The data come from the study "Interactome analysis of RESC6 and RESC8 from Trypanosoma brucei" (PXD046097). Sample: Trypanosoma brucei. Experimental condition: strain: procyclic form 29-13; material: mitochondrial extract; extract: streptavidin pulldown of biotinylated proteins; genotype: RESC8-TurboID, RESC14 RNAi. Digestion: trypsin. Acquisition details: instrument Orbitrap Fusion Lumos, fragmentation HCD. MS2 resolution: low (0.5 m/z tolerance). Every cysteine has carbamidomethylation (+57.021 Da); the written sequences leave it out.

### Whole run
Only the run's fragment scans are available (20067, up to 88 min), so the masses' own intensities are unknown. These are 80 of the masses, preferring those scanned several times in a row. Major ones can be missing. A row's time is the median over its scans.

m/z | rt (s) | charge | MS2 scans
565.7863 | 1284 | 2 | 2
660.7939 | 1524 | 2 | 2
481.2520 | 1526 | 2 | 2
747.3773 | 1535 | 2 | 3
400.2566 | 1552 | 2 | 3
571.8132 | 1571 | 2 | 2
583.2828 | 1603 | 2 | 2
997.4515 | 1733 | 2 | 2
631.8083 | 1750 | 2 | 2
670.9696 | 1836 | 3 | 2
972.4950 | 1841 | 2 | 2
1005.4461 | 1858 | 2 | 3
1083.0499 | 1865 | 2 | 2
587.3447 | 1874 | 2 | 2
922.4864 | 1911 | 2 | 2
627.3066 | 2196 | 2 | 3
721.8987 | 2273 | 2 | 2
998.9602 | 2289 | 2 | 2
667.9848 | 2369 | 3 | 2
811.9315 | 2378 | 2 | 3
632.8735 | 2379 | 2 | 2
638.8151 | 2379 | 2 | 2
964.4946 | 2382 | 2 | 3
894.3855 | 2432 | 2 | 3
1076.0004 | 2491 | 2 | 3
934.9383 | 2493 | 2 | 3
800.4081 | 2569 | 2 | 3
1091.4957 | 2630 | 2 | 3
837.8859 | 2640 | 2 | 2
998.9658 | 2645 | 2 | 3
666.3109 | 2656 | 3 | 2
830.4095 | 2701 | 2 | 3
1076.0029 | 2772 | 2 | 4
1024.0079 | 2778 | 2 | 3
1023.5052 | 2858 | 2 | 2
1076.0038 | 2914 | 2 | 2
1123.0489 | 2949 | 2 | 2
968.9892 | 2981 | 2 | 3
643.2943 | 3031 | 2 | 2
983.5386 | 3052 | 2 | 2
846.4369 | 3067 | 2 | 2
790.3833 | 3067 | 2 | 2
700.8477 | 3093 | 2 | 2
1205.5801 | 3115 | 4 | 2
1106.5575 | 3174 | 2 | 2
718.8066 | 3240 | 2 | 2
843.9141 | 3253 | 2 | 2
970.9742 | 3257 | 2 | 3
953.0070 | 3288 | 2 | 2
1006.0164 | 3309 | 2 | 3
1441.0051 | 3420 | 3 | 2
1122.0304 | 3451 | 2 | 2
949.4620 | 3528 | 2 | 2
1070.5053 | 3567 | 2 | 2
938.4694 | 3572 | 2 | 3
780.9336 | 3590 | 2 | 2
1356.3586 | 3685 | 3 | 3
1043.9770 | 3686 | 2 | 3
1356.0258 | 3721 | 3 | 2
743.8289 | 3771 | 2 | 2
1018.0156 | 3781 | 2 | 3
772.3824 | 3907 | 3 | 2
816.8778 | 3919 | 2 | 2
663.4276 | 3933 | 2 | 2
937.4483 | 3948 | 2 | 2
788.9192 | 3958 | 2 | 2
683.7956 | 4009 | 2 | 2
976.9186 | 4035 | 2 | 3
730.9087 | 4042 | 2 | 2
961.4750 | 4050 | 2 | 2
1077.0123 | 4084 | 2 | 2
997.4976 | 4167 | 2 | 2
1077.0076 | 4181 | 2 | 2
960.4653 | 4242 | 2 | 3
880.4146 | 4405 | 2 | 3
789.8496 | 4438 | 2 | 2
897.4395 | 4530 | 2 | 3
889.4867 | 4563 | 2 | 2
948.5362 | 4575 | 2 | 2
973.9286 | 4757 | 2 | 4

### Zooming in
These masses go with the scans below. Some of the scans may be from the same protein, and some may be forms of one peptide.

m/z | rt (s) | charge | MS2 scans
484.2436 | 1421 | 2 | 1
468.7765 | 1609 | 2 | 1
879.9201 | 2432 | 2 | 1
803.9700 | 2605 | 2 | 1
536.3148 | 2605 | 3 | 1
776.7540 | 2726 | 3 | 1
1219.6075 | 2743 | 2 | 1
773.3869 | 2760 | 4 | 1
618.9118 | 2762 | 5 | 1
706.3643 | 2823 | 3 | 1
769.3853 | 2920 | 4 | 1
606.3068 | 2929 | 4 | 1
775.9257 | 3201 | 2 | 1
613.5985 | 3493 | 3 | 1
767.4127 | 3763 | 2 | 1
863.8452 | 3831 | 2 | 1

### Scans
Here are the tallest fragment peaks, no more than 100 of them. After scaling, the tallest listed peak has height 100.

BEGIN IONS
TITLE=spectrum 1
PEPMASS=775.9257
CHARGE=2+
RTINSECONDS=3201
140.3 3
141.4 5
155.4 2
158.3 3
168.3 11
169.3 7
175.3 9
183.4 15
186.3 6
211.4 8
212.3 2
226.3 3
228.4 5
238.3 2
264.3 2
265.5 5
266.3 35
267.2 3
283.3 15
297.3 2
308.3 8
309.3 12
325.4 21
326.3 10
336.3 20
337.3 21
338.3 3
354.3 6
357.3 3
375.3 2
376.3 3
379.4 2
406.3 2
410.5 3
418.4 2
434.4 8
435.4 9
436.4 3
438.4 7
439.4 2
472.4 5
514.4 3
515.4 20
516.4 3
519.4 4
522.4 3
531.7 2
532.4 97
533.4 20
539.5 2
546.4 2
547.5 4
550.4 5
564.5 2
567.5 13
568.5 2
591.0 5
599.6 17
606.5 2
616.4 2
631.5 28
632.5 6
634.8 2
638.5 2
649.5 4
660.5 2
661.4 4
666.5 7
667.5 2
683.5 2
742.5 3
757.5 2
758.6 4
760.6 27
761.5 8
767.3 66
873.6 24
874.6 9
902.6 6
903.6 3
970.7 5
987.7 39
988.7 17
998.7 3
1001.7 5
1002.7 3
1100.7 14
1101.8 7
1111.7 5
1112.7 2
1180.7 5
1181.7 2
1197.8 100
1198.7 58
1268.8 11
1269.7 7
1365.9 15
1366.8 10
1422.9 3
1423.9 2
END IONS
What each peak is:
- 1197.8: y10
- 532.4: y4
- 767.3: p-H2O++
- 1198.7: y10 M+1
- 987.7: y8
- 266.3: b3-NH3
- 631.5: y5
- 760.6: y6
- 873.6: y7
- 337.3: b4-NH3
- 336.3: b4-H2O
- 515.4: y4-NH3
- 533.4: y4 M+1
- 599.6: y10++
- 988.7: y8 M+1
- 283.3: b3
- 1365.9: y12
- 1100.7: y9
- 168.3: b2-H2O
- 1268.8: y11
- 1366.8: y12 M+1
- 175.3: y1
- 874.6: y7 M+1
- 435.4: y3
- 761.5: y6 M+1
- 434.4: b5-NH3
- 1101.8: y9 M+1
- 1269.7: y11 M+1
- 632.5: y5 M+1
- 186.3: b2
- 354.3: b4
- 902.6: b9-H2O
- 1001.7: b10-H2O
- 1180.7: y10-NH3
- 970.7: y8-NH3
- 547.5: b6-NH3
- 661.4: b7-NH3
- 1422.9: y13
- 436.4: y3 M+1
- 338.3: y2
- 516.4: y4-NH3 M+1
- 514.4: y4-H2O
- 742.5: y6-H2O
- 683.5: y12++
- 418.4: y3-NH3
- 1423.9: y13 M+1
- 1181.7: y10-NH3 M+1
- 564.5: b6
- 546.4: b6-H2O
- 660.5: b7-H2O
Ranked matches:
- QGPAPLNLEVPPYR, 99%

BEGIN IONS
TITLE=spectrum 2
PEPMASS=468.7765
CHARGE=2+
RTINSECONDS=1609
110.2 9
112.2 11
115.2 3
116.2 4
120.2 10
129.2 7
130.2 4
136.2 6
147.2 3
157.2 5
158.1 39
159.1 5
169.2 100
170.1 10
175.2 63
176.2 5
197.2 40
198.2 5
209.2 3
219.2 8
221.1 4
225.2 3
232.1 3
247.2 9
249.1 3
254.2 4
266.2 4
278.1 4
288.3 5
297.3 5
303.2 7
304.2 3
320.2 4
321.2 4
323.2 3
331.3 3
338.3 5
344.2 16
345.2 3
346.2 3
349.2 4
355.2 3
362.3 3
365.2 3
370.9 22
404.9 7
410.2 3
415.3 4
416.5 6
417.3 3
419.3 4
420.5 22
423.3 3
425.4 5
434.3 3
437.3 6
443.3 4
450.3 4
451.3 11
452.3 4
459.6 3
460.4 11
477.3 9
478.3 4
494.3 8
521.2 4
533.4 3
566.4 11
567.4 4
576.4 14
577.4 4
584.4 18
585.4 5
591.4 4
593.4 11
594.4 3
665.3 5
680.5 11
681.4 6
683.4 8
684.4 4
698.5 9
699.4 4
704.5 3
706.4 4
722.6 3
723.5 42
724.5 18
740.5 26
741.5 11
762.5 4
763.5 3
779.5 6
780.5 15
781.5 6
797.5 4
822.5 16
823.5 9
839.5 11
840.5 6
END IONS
What each peak is:
- 169.2: a2
- 175.2: y1
- 197.2: b2
- 158.1: y1-NH3
- 740.5: y5
- 420.5: y6++
- 370.9: y5++
- 344.2: b3
- 822.5: y6-NH3
- 741.5: y5 M+1
- 593.4: y4
- 839.5: y6
- 120.2: Imm-F
- 477.3: y3-NH3
- 823.5: y6-NH3 M+1
- 494.3: y3
- 840.5: y6 M+1
- 136.2: Imm-Y
- 157.2: y1-H2O
- 443.3: b4
- 762.5: b6
- 594.4: y4 M+1
- 331.3: y2
Ranked matches:
- PVFVYRR, 99%

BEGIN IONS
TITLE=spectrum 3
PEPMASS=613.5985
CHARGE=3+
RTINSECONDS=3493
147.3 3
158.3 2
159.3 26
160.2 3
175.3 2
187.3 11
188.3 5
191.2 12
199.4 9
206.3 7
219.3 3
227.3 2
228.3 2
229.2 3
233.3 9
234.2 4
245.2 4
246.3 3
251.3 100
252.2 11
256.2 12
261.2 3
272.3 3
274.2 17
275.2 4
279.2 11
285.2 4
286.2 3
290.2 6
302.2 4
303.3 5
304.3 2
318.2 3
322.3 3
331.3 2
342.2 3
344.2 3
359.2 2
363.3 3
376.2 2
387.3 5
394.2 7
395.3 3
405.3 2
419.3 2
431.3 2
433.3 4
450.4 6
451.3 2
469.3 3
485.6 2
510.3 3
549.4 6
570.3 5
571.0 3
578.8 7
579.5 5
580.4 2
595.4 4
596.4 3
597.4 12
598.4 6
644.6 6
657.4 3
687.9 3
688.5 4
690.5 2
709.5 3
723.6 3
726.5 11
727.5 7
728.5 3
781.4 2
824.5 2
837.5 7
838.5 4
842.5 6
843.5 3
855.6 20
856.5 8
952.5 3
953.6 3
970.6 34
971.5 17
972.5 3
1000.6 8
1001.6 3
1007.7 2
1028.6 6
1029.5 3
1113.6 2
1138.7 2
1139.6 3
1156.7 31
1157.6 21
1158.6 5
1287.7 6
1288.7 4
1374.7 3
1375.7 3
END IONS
What each peak is:
- 251.3: a2
- 970.6: y7
- 1156.7: y8
- 159.3: Imm-W
- 1157.6: y8 M+1
- 855.6: y6
- 971.5: y7 M+1
- 597.4: y4
- 279.2: b2
- 726.5: y5
- 233.3: b4++
- 856.5: y6 M+1
- 394.2: b3
- 837.5: y6-H2O
- 578.8: y8++
- 1287.7: y9
- 598.4: y4 M+1
- 450.4: y3
- 303.3: y2
- 1288.7: y9 M+1
- 1374.7: y10
- 687.9: y10++
- 1375.7: y10 M+1
- 261.2: b2-H2O
- 709.5: y5-NH3
- 723.6: y11++
- 451.3: y3 M+1
- 1113.6: b9
- 376.2: b3-H2O
Ranked matches:
- DYDASMWDEEFFRK, 99%

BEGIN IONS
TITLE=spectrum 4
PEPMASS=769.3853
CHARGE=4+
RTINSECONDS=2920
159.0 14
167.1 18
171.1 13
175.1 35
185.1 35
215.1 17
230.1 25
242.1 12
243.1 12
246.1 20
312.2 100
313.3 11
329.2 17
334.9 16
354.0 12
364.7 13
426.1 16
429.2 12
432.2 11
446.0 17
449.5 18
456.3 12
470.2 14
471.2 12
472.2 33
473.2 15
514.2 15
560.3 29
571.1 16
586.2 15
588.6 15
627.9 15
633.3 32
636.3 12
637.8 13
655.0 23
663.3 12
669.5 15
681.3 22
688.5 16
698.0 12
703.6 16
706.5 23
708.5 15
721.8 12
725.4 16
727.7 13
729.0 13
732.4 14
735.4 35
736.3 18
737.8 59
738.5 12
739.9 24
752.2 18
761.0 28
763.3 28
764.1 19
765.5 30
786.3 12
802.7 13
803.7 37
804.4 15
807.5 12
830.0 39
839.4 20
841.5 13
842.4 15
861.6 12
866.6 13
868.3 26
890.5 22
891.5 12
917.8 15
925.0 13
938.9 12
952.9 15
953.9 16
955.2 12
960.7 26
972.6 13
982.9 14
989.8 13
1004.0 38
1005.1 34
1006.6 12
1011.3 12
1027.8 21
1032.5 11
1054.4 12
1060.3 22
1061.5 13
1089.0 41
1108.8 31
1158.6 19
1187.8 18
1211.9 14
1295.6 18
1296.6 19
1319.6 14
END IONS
What each peak is:
- 312.2: y2
- 1089.0: b20++
- 830.0: y22+++
- 1004.0: y17++
- 803.7: b15++ or y13++
- 175.1: y1
- 472.2: b4-NH3
- 1108.8: y19++
- 1060.3: y18++
- 1187.8: y21++
- 243.1: b2-NH3
- 242.1: b2-H2O
Ranked matches:
- QMNDVLGTPLSALKHPETDEARFPDHR, 99%

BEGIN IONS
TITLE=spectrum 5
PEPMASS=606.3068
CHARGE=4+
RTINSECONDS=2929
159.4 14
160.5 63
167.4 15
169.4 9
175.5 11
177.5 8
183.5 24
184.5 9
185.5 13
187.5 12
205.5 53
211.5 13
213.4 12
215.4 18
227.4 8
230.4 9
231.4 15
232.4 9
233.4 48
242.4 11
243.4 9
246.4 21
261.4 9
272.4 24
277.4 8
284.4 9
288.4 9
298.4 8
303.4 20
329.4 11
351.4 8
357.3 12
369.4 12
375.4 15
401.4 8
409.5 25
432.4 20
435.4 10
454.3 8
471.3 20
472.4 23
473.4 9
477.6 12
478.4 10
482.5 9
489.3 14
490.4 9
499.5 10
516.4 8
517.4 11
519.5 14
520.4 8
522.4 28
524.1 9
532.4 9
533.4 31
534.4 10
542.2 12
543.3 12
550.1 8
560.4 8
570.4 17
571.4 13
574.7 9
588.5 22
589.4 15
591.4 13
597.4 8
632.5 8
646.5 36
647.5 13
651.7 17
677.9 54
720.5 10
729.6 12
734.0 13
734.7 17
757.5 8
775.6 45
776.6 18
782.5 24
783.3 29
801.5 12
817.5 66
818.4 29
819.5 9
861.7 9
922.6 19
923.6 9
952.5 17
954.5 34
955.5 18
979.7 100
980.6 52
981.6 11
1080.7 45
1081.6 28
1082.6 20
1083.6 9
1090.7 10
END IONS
Relative to scan 4, the neutral mass is about 652.31 Da lighter. Moved by the same mass, divided by the ion's charge: that scan's y18++ to 734.0 (y13++ here), y19++ to 782.5 (y14++ here), y21++ to 861.7 (y16++ here).
What each peak is:
- 817.5: y7
- 954.5: y8
- 818.4: y7 M+1
- 782.5: y14++
- 472.4: y4-H2O or b4-NH3
- 588.5: b5
- 1082.6: y9
- 955.5: y8 M+1
- 375.4: y3
- 489.3: b4
- 591.4: y5
- 734.0: y13++
- 357.3: y3-H2O or b3-NH3
- 720.5: y6
- 1083.6: y9 M+1
- 861.7: y16++
- 490.4: y4
- 560.4: a5
Ranked matches:
- QMNDVLGTPLSALKHPETDEAR, 99%

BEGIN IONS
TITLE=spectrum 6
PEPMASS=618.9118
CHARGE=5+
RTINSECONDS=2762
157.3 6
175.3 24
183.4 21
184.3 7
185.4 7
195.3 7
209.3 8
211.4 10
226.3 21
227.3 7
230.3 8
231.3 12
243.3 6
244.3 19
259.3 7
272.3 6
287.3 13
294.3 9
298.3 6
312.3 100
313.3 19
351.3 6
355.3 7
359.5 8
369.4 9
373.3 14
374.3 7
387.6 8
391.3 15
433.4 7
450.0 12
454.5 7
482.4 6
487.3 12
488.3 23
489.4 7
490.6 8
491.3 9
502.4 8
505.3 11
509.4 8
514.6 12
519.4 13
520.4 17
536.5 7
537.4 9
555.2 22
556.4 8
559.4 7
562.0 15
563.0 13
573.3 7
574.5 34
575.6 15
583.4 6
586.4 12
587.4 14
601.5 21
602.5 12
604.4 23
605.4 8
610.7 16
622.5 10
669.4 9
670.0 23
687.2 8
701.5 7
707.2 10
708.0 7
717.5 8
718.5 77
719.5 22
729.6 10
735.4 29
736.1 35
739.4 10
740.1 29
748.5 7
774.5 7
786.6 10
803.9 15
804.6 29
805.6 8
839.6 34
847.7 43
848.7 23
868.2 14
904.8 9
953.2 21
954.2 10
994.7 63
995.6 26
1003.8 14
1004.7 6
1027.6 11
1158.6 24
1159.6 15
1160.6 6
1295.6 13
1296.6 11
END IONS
Relative to scan 4, this peptide measures about 16.01 Da heavier. Shared peaks include that scan's y1, y2 and y17++.
What each peak is:
- 312.3: y2
- 994.7: y17-H2O++
- 735.4: y12++
- 175.3: y1
- 604.4: b5
- 488.3: b4-NH3
- 803.9: y13++
- 1003.8: y17++
- 373.3: b3-NH3
- 868.2: y14++
- 586.4: b5-H2O
- 514.6: y8++
- 487.3: b4-H2O
- 450.0: y7++
- 505.3: b4
- 1027.6: y8
- 622.5: y10++ or b12++
- 294.3: y2-H2O
- 605.4: b5 M+1
- 717.5: b6
- 687.2: y11++
- 259.3: b2-NH3
- 536.5: y13+++
- 489.4: b4-NH3 M+1
- 774.5: b7
Ranked matches:
- QM(ox)NDVLGTPLSALKHPETDEARFPDHR, 99%

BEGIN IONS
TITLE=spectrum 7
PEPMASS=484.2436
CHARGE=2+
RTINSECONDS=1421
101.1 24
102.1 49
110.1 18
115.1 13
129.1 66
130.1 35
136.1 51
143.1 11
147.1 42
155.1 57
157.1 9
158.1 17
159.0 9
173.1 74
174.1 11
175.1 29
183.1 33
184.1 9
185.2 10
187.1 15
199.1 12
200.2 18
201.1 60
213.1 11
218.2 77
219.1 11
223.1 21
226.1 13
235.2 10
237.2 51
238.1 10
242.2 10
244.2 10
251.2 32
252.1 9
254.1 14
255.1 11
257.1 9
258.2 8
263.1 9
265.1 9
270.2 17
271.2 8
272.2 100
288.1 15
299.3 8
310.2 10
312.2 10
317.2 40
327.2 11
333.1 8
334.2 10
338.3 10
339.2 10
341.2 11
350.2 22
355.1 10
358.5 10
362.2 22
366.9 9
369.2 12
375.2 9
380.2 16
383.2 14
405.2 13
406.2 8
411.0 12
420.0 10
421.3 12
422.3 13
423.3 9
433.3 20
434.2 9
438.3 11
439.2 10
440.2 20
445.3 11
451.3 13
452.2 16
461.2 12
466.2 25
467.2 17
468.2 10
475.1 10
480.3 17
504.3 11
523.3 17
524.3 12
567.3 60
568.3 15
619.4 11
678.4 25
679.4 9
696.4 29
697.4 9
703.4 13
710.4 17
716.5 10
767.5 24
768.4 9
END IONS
What each peak is:
- 272.2: b3
- 218.2: y2
- 173.1: a2
- 129.1: y1-H2O
- 567.3: y5
- 201.1: b2
- 136.1: Imm-Y
- 102.1: a1
- 147.1: y1
- 317.2: y3
- 183.1: b2-H2O
- 696.4: y6
- 767.5: y7
- 200.2: y2-H2O
- 480.3: y4
- 568.3: y5 M+1
- 254.1: b3-H2O
- 244.2: a3
- 697.4: y6 M+1
- 768.4: y7 M+1
- 299.3: y3-H2O
Ranked matches:
- EAAESYVAK, 99%

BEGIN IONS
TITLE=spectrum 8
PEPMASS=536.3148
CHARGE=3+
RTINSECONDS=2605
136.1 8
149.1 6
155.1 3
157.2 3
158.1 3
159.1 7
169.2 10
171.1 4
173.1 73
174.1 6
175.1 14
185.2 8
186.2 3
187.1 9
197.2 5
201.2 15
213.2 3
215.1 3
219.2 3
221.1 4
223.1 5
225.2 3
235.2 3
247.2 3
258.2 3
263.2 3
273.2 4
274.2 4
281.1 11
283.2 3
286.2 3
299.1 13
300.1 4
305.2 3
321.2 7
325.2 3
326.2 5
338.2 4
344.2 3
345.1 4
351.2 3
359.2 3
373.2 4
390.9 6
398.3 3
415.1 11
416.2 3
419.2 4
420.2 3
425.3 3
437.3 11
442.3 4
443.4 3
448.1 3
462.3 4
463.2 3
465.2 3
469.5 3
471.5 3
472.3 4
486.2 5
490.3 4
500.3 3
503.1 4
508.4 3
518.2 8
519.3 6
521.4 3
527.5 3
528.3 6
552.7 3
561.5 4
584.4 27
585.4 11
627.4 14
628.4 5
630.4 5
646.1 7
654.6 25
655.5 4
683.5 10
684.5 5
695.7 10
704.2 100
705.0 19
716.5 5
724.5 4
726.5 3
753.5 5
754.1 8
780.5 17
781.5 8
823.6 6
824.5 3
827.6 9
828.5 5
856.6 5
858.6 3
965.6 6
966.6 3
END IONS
What each peak is:
- 704.2: y11++
- 173.1: a2
- 584.4: y4
- 654.6: y10++
- 780.5: y6
- 201.2: b2
- 175.1: y1
- 585.4: y4 M+1
- 437.3: y3
- 683.5: y5
- 827.6: b7
- 781.5: y6 M+1
- 136.1: Imm-Y
- 159.1: Imm-W
- 965.6: y8
- 828.5: b7 M+1
- 684.5: y5 M+1
- 486.2: b4
- 338.2: y2
- 966.6: y8 M+1
Ranked matches:
- TVVWRGKPVFVYR, 99%

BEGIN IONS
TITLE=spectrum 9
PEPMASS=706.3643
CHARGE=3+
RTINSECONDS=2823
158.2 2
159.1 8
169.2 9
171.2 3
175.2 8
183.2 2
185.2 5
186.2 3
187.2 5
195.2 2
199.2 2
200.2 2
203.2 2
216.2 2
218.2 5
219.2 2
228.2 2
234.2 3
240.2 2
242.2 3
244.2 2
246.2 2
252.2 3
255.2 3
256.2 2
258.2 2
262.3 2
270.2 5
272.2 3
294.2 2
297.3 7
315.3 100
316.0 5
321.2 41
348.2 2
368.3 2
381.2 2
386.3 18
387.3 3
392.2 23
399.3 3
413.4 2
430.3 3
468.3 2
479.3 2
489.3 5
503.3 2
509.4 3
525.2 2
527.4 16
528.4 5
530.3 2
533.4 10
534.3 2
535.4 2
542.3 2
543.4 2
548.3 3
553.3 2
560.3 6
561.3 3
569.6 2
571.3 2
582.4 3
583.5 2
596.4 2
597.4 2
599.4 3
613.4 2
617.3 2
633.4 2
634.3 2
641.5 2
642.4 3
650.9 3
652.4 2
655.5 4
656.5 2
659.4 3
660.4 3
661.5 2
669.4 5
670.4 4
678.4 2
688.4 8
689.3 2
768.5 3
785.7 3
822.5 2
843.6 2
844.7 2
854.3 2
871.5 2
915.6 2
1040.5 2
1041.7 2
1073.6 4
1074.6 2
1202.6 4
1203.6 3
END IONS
What each peak is:
- 315.3: y3-H2O
- 527.4: y5
- 528.4: y5 M+1
- 669.4: b6
- 1202.6: b10
- 1073.6: b9
- 655.5: y6
- 582.4: b5
- 234.2: y2
- 509.4: y5-H2O
- 430.3: y4
- 272.2: b2
- 1203.6: b10 M+1
- 871.5: b7
- 652.4: b6-NH3
- 1074.6: b9 M+1
Ranked matches:
- DRPVNSW(ox)SDEFLKPPVSK, 90%

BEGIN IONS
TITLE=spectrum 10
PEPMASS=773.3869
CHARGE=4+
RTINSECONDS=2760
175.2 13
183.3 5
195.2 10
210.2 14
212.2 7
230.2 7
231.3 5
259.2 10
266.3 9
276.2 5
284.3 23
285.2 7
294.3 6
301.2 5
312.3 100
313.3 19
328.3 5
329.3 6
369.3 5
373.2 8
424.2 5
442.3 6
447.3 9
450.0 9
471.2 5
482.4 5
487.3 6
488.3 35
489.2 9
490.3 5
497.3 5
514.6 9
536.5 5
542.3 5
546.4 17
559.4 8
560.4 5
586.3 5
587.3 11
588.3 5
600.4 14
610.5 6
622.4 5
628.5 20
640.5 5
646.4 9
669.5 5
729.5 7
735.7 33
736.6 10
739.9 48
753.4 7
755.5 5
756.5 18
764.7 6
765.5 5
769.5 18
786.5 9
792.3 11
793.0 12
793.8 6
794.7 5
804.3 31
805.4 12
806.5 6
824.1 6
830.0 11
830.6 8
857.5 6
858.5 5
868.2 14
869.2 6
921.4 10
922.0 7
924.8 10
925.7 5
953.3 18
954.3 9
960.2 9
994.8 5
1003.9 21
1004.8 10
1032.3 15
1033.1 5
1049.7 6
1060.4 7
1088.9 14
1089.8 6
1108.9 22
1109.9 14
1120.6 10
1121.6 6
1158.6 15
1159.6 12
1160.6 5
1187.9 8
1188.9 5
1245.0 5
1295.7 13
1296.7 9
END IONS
Same neutral mass as scan 6, at another charge and at about the same time. The peaks in common include scan 6's y1, y2, y7++, y12++, y13++, y14++ and y17++.
What each peak is:
- 312.3: y2
- 488.3: b4-NH3
- 735.7: y12++
- 804.3: y13++
- 1108.9: y19++
- 1003.9: y17++
- 868.2: y14++
- 175.2: y1
- 792.3: y21+++
- 830.0: y22+++
- 924.8: y15++ or b17++
- 489.2: b4-NH3 M+1
- 960.2: y16++
- 450.0: y7++
- 1187.9: y21++
- 373.2: b3-NH3
- 586.3: b5-H2O
- 276.2: b2
Ranked matches:
- QM(ox)NDVLGTPLSALKHPETDEARFPDHR, 99%

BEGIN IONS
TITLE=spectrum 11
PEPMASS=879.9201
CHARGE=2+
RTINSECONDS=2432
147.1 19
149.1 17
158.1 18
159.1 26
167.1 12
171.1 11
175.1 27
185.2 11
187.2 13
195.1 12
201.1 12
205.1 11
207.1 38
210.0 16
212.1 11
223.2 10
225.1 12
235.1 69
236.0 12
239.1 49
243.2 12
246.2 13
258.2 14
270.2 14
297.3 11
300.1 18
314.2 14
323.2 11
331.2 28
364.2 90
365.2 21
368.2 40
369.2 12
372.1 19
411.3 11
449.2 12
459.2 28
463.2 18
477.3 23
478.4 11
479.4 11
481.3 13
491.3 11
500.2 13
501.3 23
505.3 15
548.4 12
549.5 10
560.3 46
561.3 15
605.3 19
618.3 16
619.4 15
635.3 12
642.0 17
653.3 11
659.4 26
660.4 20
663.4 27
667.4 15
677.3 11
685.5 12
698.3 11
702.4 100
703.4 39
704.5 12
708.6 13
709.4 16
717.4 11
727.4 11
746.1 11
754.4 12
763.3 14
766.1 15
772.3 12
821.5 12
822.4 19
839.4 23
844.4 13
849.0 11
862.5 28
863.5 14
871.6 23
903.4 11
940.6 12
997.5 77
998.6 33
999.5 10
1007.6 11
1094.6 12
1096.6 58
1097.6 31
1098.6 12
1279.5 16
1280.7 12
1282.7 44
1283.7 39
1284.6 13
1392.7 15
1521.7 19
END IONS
What each peak is:
- 702.4: y6
- 364.2: b3
- 997.5: y9
- 235.1: b2
- 1096.6: y10
- 1282.7: y11
- 703.4: y6 M+1
- 1283.7: y11 M+1
- 207.1: a2
- 998.6: y9 M+1
- 1097.6: y10 M+1
- 331.2: y3
- 459.2: b4-H2O
- 663.4: b5
- 159.1: Imm-W
- 839.4: y7
- 477.3: b4
- 365.2: b3 M+1
- 822.4: y7-NH3
- 605.3: y5
- 147.1: y1
- 642.0: y11++
- 314.2: y3-NH3
- 940.6: y8
- 635.3: a5
- 449.2: a4
- 491.3: y4
Ranked matches:
- YAELWVGTHPNCPSK, 99%

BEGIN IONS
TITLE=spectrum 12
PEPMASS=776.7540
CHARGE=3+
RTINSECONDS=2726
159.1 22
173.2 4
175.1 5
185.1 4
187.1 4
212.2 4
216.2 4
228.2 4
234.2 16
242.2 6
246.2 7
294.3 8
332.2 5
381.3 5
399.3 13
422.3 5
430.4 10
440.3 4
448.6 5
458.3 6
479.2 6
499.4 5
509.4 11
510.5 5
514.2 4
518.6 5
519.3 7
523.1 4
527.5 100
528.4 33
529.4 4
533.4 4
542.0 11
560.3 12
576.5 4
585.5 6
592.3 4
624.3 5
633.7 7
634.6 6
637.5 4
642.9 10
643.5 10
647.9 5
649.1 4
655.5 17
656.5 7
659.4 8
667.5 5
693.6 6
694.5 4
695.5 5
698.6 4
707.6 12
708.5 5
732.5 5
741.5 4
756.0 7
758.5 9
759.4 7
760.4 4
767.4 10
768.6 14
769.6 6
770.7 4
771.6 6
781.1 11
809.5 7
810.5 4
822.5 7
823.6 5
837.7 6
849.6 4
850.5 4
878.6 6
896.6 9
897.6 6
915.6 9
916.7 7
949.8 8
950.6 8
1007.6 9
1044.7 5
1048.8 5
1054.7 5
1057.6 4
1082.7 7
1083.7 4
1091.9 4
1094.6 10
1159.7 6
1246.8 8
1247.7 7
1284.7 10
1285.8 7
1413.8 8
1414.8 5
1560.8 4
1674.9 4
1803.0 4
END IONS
Compared with scan 9, this peptide measures about 211.17 Da heavier. The peaks in common include that scan's y2, y4, y5 and y6. Moved by the same mass: that scan's b7 to 1082.7 (b9 here), b9 to 1284.7 (b11 here), b10 to 1413.8 (b12 here).
What each peak is:
- 527.5: y5
- 528.4: y5 M+1
- 159.1: Imm-W
- 655.5: y6
- 234.2: y2
- 768.6: y7
- 707.6: b12++
- 781.1: b13++
- 509.4: y5-H2O
- 542.0: b9++
- 430.4: y4
- 1284.7: b11
- 642.9: b11++
- 896.6: b8
- 915.6: y8
- 949.8: b16++
- 1246.8: y11
- 1413.8: b12
- 656.5: y6 M+1
- 809.5: b7
- 1285.8: b11 M+1
- 1247.7: y11 M+1
- 1082.7: b9
- 837.7: b14++
- 769.6: y7 M+1
- 585.5: b10++
- 1159.7: y10
- 878.6: b8-H2O
- 1044.7: y9
- 695.5: b6
- 499.4: b4
- 667.5: a6
- 1083.7: b9 M+1
- 637.5: y6-H2O
- 810.5: b7 M+1
- 1091.9: b19++
- 1560.8: b13
- 228.2: b2
Ranked matches:
- VKDRPVNSWSDEFLKPPVSK, 99%

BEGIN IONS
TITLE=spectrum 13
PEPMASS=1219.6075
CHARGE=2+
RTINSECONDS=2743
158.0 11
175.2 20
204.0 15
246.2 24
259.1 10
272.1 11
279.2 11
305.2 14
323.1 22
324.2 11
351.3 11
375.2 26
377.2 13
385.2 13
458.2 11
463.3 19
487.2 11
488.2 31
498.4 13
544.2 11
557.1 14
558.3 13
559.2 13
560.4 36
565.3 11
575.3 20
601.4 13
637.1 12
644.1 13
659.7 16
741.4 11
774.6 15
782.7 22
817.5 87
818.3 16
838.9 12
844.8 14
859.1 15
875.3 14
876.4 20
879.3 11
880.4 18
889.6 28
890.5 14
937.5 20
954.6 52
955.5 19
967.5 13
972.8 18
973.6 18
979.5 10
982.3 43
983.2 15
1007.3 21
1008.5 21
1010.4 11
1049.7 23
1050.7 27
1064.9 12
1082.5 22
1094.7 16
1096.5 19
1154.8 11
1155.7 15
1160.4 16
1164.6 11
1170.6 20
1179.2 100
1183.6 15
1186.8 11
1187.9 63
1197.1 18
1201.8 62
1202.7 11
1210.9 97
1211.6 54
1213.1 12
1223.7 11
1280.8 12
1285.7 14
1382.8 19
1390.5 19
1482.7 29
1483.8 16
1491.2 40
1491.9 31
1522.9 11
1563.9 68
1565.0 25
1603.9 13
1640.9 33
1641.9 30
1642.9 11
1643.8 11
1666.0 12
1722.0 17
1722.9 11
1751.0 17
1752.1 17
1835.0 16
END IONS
Relative to scan 5, the neutral mass is about 16.00 Da heavier. Recurring here: that scan's y3, y7, y8, y9 and y14++.
What each peak is:
- 1210.9: p-H2O++
- 817.5: y7
- 1563.9: y14
- 954.6: y8
- 488.2: b4-NH3
- 375.2: y3
- 1565.0: y14 M+1
- 246.2: y2
- 1082.5: y9
- 782.7: y14++
- 937.5: y8-NH3
- 175.2: y1
- 1722.0: y16
- 1835.0: y17
- 818.3: y7 M+1
- 1155.7: y21++ or b11-NH3
- 875.3: b8
- 1603.9: b15-H2O
- 487.2: b4-H2O
- 1722.9: y16 M+1
- 259.1: b2-NH3
Ranked matches:
- QM(ox)NDVLGTPLSALKHPETDEAR, 99%

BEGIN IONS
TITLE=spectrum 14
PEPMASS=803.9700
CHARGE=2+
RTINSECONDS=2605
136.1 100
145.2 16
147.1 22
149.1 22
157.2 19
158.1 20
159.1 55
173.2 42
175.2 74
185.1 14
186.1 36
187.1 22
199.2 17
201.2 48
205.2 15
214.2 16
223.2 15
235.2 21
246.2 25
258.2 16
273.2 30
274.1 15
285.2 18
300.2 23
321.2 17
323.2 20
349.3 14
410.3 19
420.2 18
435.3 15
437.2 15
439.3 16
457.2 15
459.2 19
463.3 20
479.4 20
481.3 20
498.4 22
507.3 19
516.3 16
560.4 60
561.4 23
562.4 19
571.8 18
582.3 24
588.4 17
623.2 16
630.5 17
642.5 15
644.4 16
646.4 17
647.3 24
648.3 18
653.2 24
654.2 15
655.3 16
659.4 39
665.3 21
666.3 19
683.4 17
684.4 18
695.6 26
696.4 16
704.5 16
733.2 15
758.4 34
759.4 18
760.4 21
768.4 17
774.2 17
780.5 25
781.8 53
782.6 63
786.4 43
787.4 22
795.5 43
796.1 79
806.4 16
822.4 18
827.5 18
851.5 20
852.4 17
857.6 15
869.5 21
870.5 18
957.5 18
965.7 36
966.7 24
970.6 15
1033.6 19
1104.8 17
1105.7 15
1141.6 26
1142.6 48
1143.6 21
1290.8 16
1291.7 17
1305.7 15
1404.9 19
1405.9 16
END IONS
Same neutral mass as scan 8, in a different charge state and at about the same time. The peaks in common include that scan's b2, b7, y1, y3, y5, y6 and y8.
What each peak is:
- 136.1: Imm-Y
- 175.2: y1
- 159.1: Imm-W
- 201.2: b2
- 173.2: a2
- 965.7: y8
- 780.5: y6
- 966.7: y8 M+1
- 300.2: b3
- 665.3: y5-H2O
- 158.1: y1-NH3
- 157.2: y1-H2O
- 827.5: b7
- 321.2: y2-NH3
- 683.4: y5
- 1290.8: y10-NH3
- 642.5: b5
- 437.2: y3
Ranked matches:
- TVVWRGKPVFVYR, 99%

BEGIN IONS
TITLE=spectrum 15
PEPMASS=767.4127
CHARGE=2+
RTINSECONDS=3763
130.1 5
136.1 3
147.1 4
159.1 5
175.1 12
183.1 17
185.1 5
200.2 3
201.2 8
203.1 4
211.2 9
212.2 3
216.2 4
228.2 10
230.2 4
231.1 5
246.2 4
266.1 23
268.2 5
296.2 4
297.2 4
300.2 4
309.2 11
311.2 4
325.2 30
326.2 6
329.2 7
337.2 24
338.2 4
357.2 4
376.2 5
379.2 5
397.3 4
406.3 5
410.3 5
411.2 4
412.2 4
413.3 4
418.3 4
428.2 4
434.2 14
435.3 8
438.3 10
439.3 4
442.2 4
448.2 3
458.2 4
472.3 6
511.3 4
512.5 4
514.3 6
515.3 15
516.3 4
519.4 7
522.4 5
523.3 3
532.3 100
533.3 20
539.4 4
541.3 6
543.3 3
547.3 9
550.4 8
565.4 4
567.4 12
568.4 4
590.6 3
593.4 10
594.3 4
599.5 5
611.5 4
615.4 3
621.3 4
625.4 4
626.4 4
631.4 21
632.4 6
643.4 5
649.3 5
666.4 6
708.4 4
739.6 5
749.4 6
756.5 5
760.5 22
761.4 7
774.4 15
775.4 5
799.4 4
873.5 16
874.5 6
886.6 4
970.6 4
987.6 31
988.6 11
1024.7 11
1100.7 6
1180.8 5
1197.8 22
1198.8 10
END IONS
Compared with scan 1, this peptide measures about 17.03 Da lighter. Shared peaks include scan 1's y3, y4, y5, y6, y7, y8, y9 and y10. Shifted by that mass: that scan's b3 to 266.1, b4 to 337.2, b6 to 547.3.
What each peak is:
- 532.3: y4
- 987.6: y8
- 337.2: b4
- 266.1: b3
- 1197.8: y10
- 760.5: y6
- 631.4: y5
- 533.3: y4 M+1
- 873.5: y7
- 515.3: y4-NH3
- 774.4: b8
- 434.2: b5
- 175.1: y1
- 309.2: a4
- 988.6: y8 M+1
- 1198.8: y10 M+1
- 547.3: b6
- 435.3: y3
- 761.4: y6 M+1
- 519.4: a6
- 1100.7: y9
- 632.4: y5 M+1
- 514.3: y4-H2O
- 874.5: y7 M+1
- 643.4: b7-H2O
- 756.5: b8-H2O
- 775.4: b8 M+1
- 406.3: a5
- 970.6: y8-NH3
- 338.2: y2
- 516.3: y4-NH3 M+1
- 418.3: y3-NH3
- 136.1: Imm-Y
Ranked matches:
- (pyro)-QGPAPLNLEVPPYR, 99%

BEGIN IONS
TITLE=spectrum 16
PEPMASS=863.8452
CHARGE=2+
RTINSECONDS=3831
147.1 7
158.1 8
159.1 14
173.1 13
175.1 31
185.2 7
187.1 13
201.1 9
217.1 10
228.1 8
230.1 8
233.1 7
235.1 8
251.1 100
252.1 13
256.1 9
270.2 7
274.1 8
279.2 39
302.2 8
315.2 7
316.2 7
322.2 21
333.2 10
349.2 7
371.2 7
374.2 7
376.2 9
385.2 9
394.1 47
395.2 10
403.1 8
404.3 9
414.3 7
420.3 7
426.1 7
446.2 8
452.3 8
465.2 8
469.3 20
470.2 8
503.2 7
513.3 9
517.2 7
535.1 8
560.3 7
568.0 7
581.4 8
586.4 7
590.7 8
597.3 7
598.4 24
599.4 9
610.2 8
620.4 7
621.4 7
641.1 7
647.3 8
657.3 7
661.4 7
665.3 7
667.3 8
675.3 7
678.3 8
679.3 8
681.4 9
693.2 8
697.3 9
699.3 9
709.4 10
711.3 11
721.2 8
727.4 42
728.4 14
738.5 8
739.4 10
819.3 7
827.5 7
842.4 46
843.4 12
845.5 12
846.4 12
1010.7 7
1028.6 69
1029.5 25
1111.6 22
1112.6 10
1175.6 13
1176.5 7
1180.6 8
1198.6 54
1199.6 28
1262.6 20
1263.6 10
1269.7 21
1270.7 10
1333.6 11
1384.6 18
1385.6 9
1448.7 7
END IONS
Compared with scan 3, the neutral mass is about 112.10 Da lighter. Recurring here: scan 3's b2 and b3. Shifted by that mass, divided by the ion's charge: that scan's y9 to 1175.6 (y8 here), y10 to 1262.6 (y9 here), y11++ to 667.3 (y10++ here).
What each peak is:
- 251.1: a2
- 1028.6: y7
- 394.1: b3
- 842.4: y6
- 727.4: y5
- 279.2: b2
- 175.1: y1
- 1029.5: y7 M+1
- 598.4: y4
- 322.2: y2
- 469.3: y3
- 1262.6: y9
- 728.4: y5 M+1
- 159.1: Imm-W
- 1175.6: y8
- 843.4: y6 M+1
- 1333.6: y10
- 1263.6: y9 M+1
- 395.2: b3 M+1
- 709.4: y5-H2O
- 376.2: b3-H2O
- 599.4: y4 M+1
- 699.3: b6
- 158.1: y1-NH3
- 465.2: b4
- 581.4: y4-NH3
- 470.2: y3 M+1
- 452.3: y3-NH3
- 667.3: y10++
- 1176.5: y8 M+1
- 1448.7: y11
Ranked matches:
- DYDASM(ox)WDEEFFR, 99%

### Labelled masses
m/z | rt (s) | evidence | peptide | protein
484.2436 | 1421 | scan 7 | EAAESYVAK | mannose-6-phosphate isomerase (Q381V7)
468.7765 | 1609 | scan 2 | PVFVYRR | Reiske iron-sulfur protein, mitochondrial (Q38D40)
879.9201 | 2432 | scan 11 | YAELWVGTHPNCPSK | mannose-6-phosphate isomerase (Q381V7)
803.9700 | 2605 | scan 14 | TVVWRGKPVFVYR | Reiske iron-sulfur protein, mitochondrial (Q38D40)
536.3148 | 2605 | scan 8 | TVVWRGKPVFVYR | Reiske iron-sulfur protein, mitochondrial (Q38D40)
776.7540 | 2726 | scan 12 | VKDRPVNSWSDEFLKPPVSK | Reiske iron-sulfur protein, mitochondrial (Q38D40)
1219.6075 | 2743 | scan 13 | QM(ox)NDVLGTPLSALKHPETDEAR | Reiske iron-sulfur protein, mitochondrial (Q38D40)
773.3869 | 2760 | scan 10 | QM(ox)NDVLGTPLSALKHPETDEARFPDHR | Reiske iron-sulfur protein, mitochondrial (Q38D40)
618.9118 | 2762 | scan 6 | QM(ox)NDVLGTPLSALKHPETDEARFPDHR | Reiske iron-sulfur protein, mitochondrial (Q38D40)
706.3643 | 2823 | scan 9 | DRPVNSW(ox)SDEFLKPPVSK | Reiske iron-sulfur protein, mitochondrial (Q38D40)
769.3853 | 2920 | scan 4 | QMNDVLGTPLSALKHPETDEARFPDHR | Reiske iron-sulfur protein, mitochondrial (Q38D40)
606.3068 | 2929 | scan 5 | QMNDVLGTPLSALKHPETDEAR | Reiske iron-sulfur protein, mitochondrial (Q38D40)
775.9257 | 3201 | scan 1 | QGPAPLNLEVPPYR | Reiske iron-sulfur protein, mitochondrial (Q38D40)
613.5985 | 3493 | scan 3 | DYDASMWDEEFFRK | Reiske iron-sulfur protein, mitochondrial (Q38D40)
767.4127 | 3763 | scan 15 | (pyro)-QGPAPLNLEVPPYR | Reiske iron-sulfur protein, mitochondrial (Q38D40)
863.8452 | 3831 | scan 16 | DYDASM(ox)WDEEFFR | Reiske iron-sulfur protein, mitochondrial (Q38D40)

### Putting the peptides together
- Scans 1, 2, 3, 4, 5, 6, 8, 9, 10, 12, 13, 14, 15 and 16: 9 peptides of Reiske iron-sulfur protein, mitochondrial (Tb09.211.4700, Q38D40). These scans cover residues 33-52, 102-115, 186-199, 203-229 and 272-285 of its 297 residues.
- Scans 7 and 11: 2 peptides of mannose-6-phosphate isomerase (Tb11.01.6410, Q381V7). These scans cover residues 19-27 and 38-52 of its 409 residues.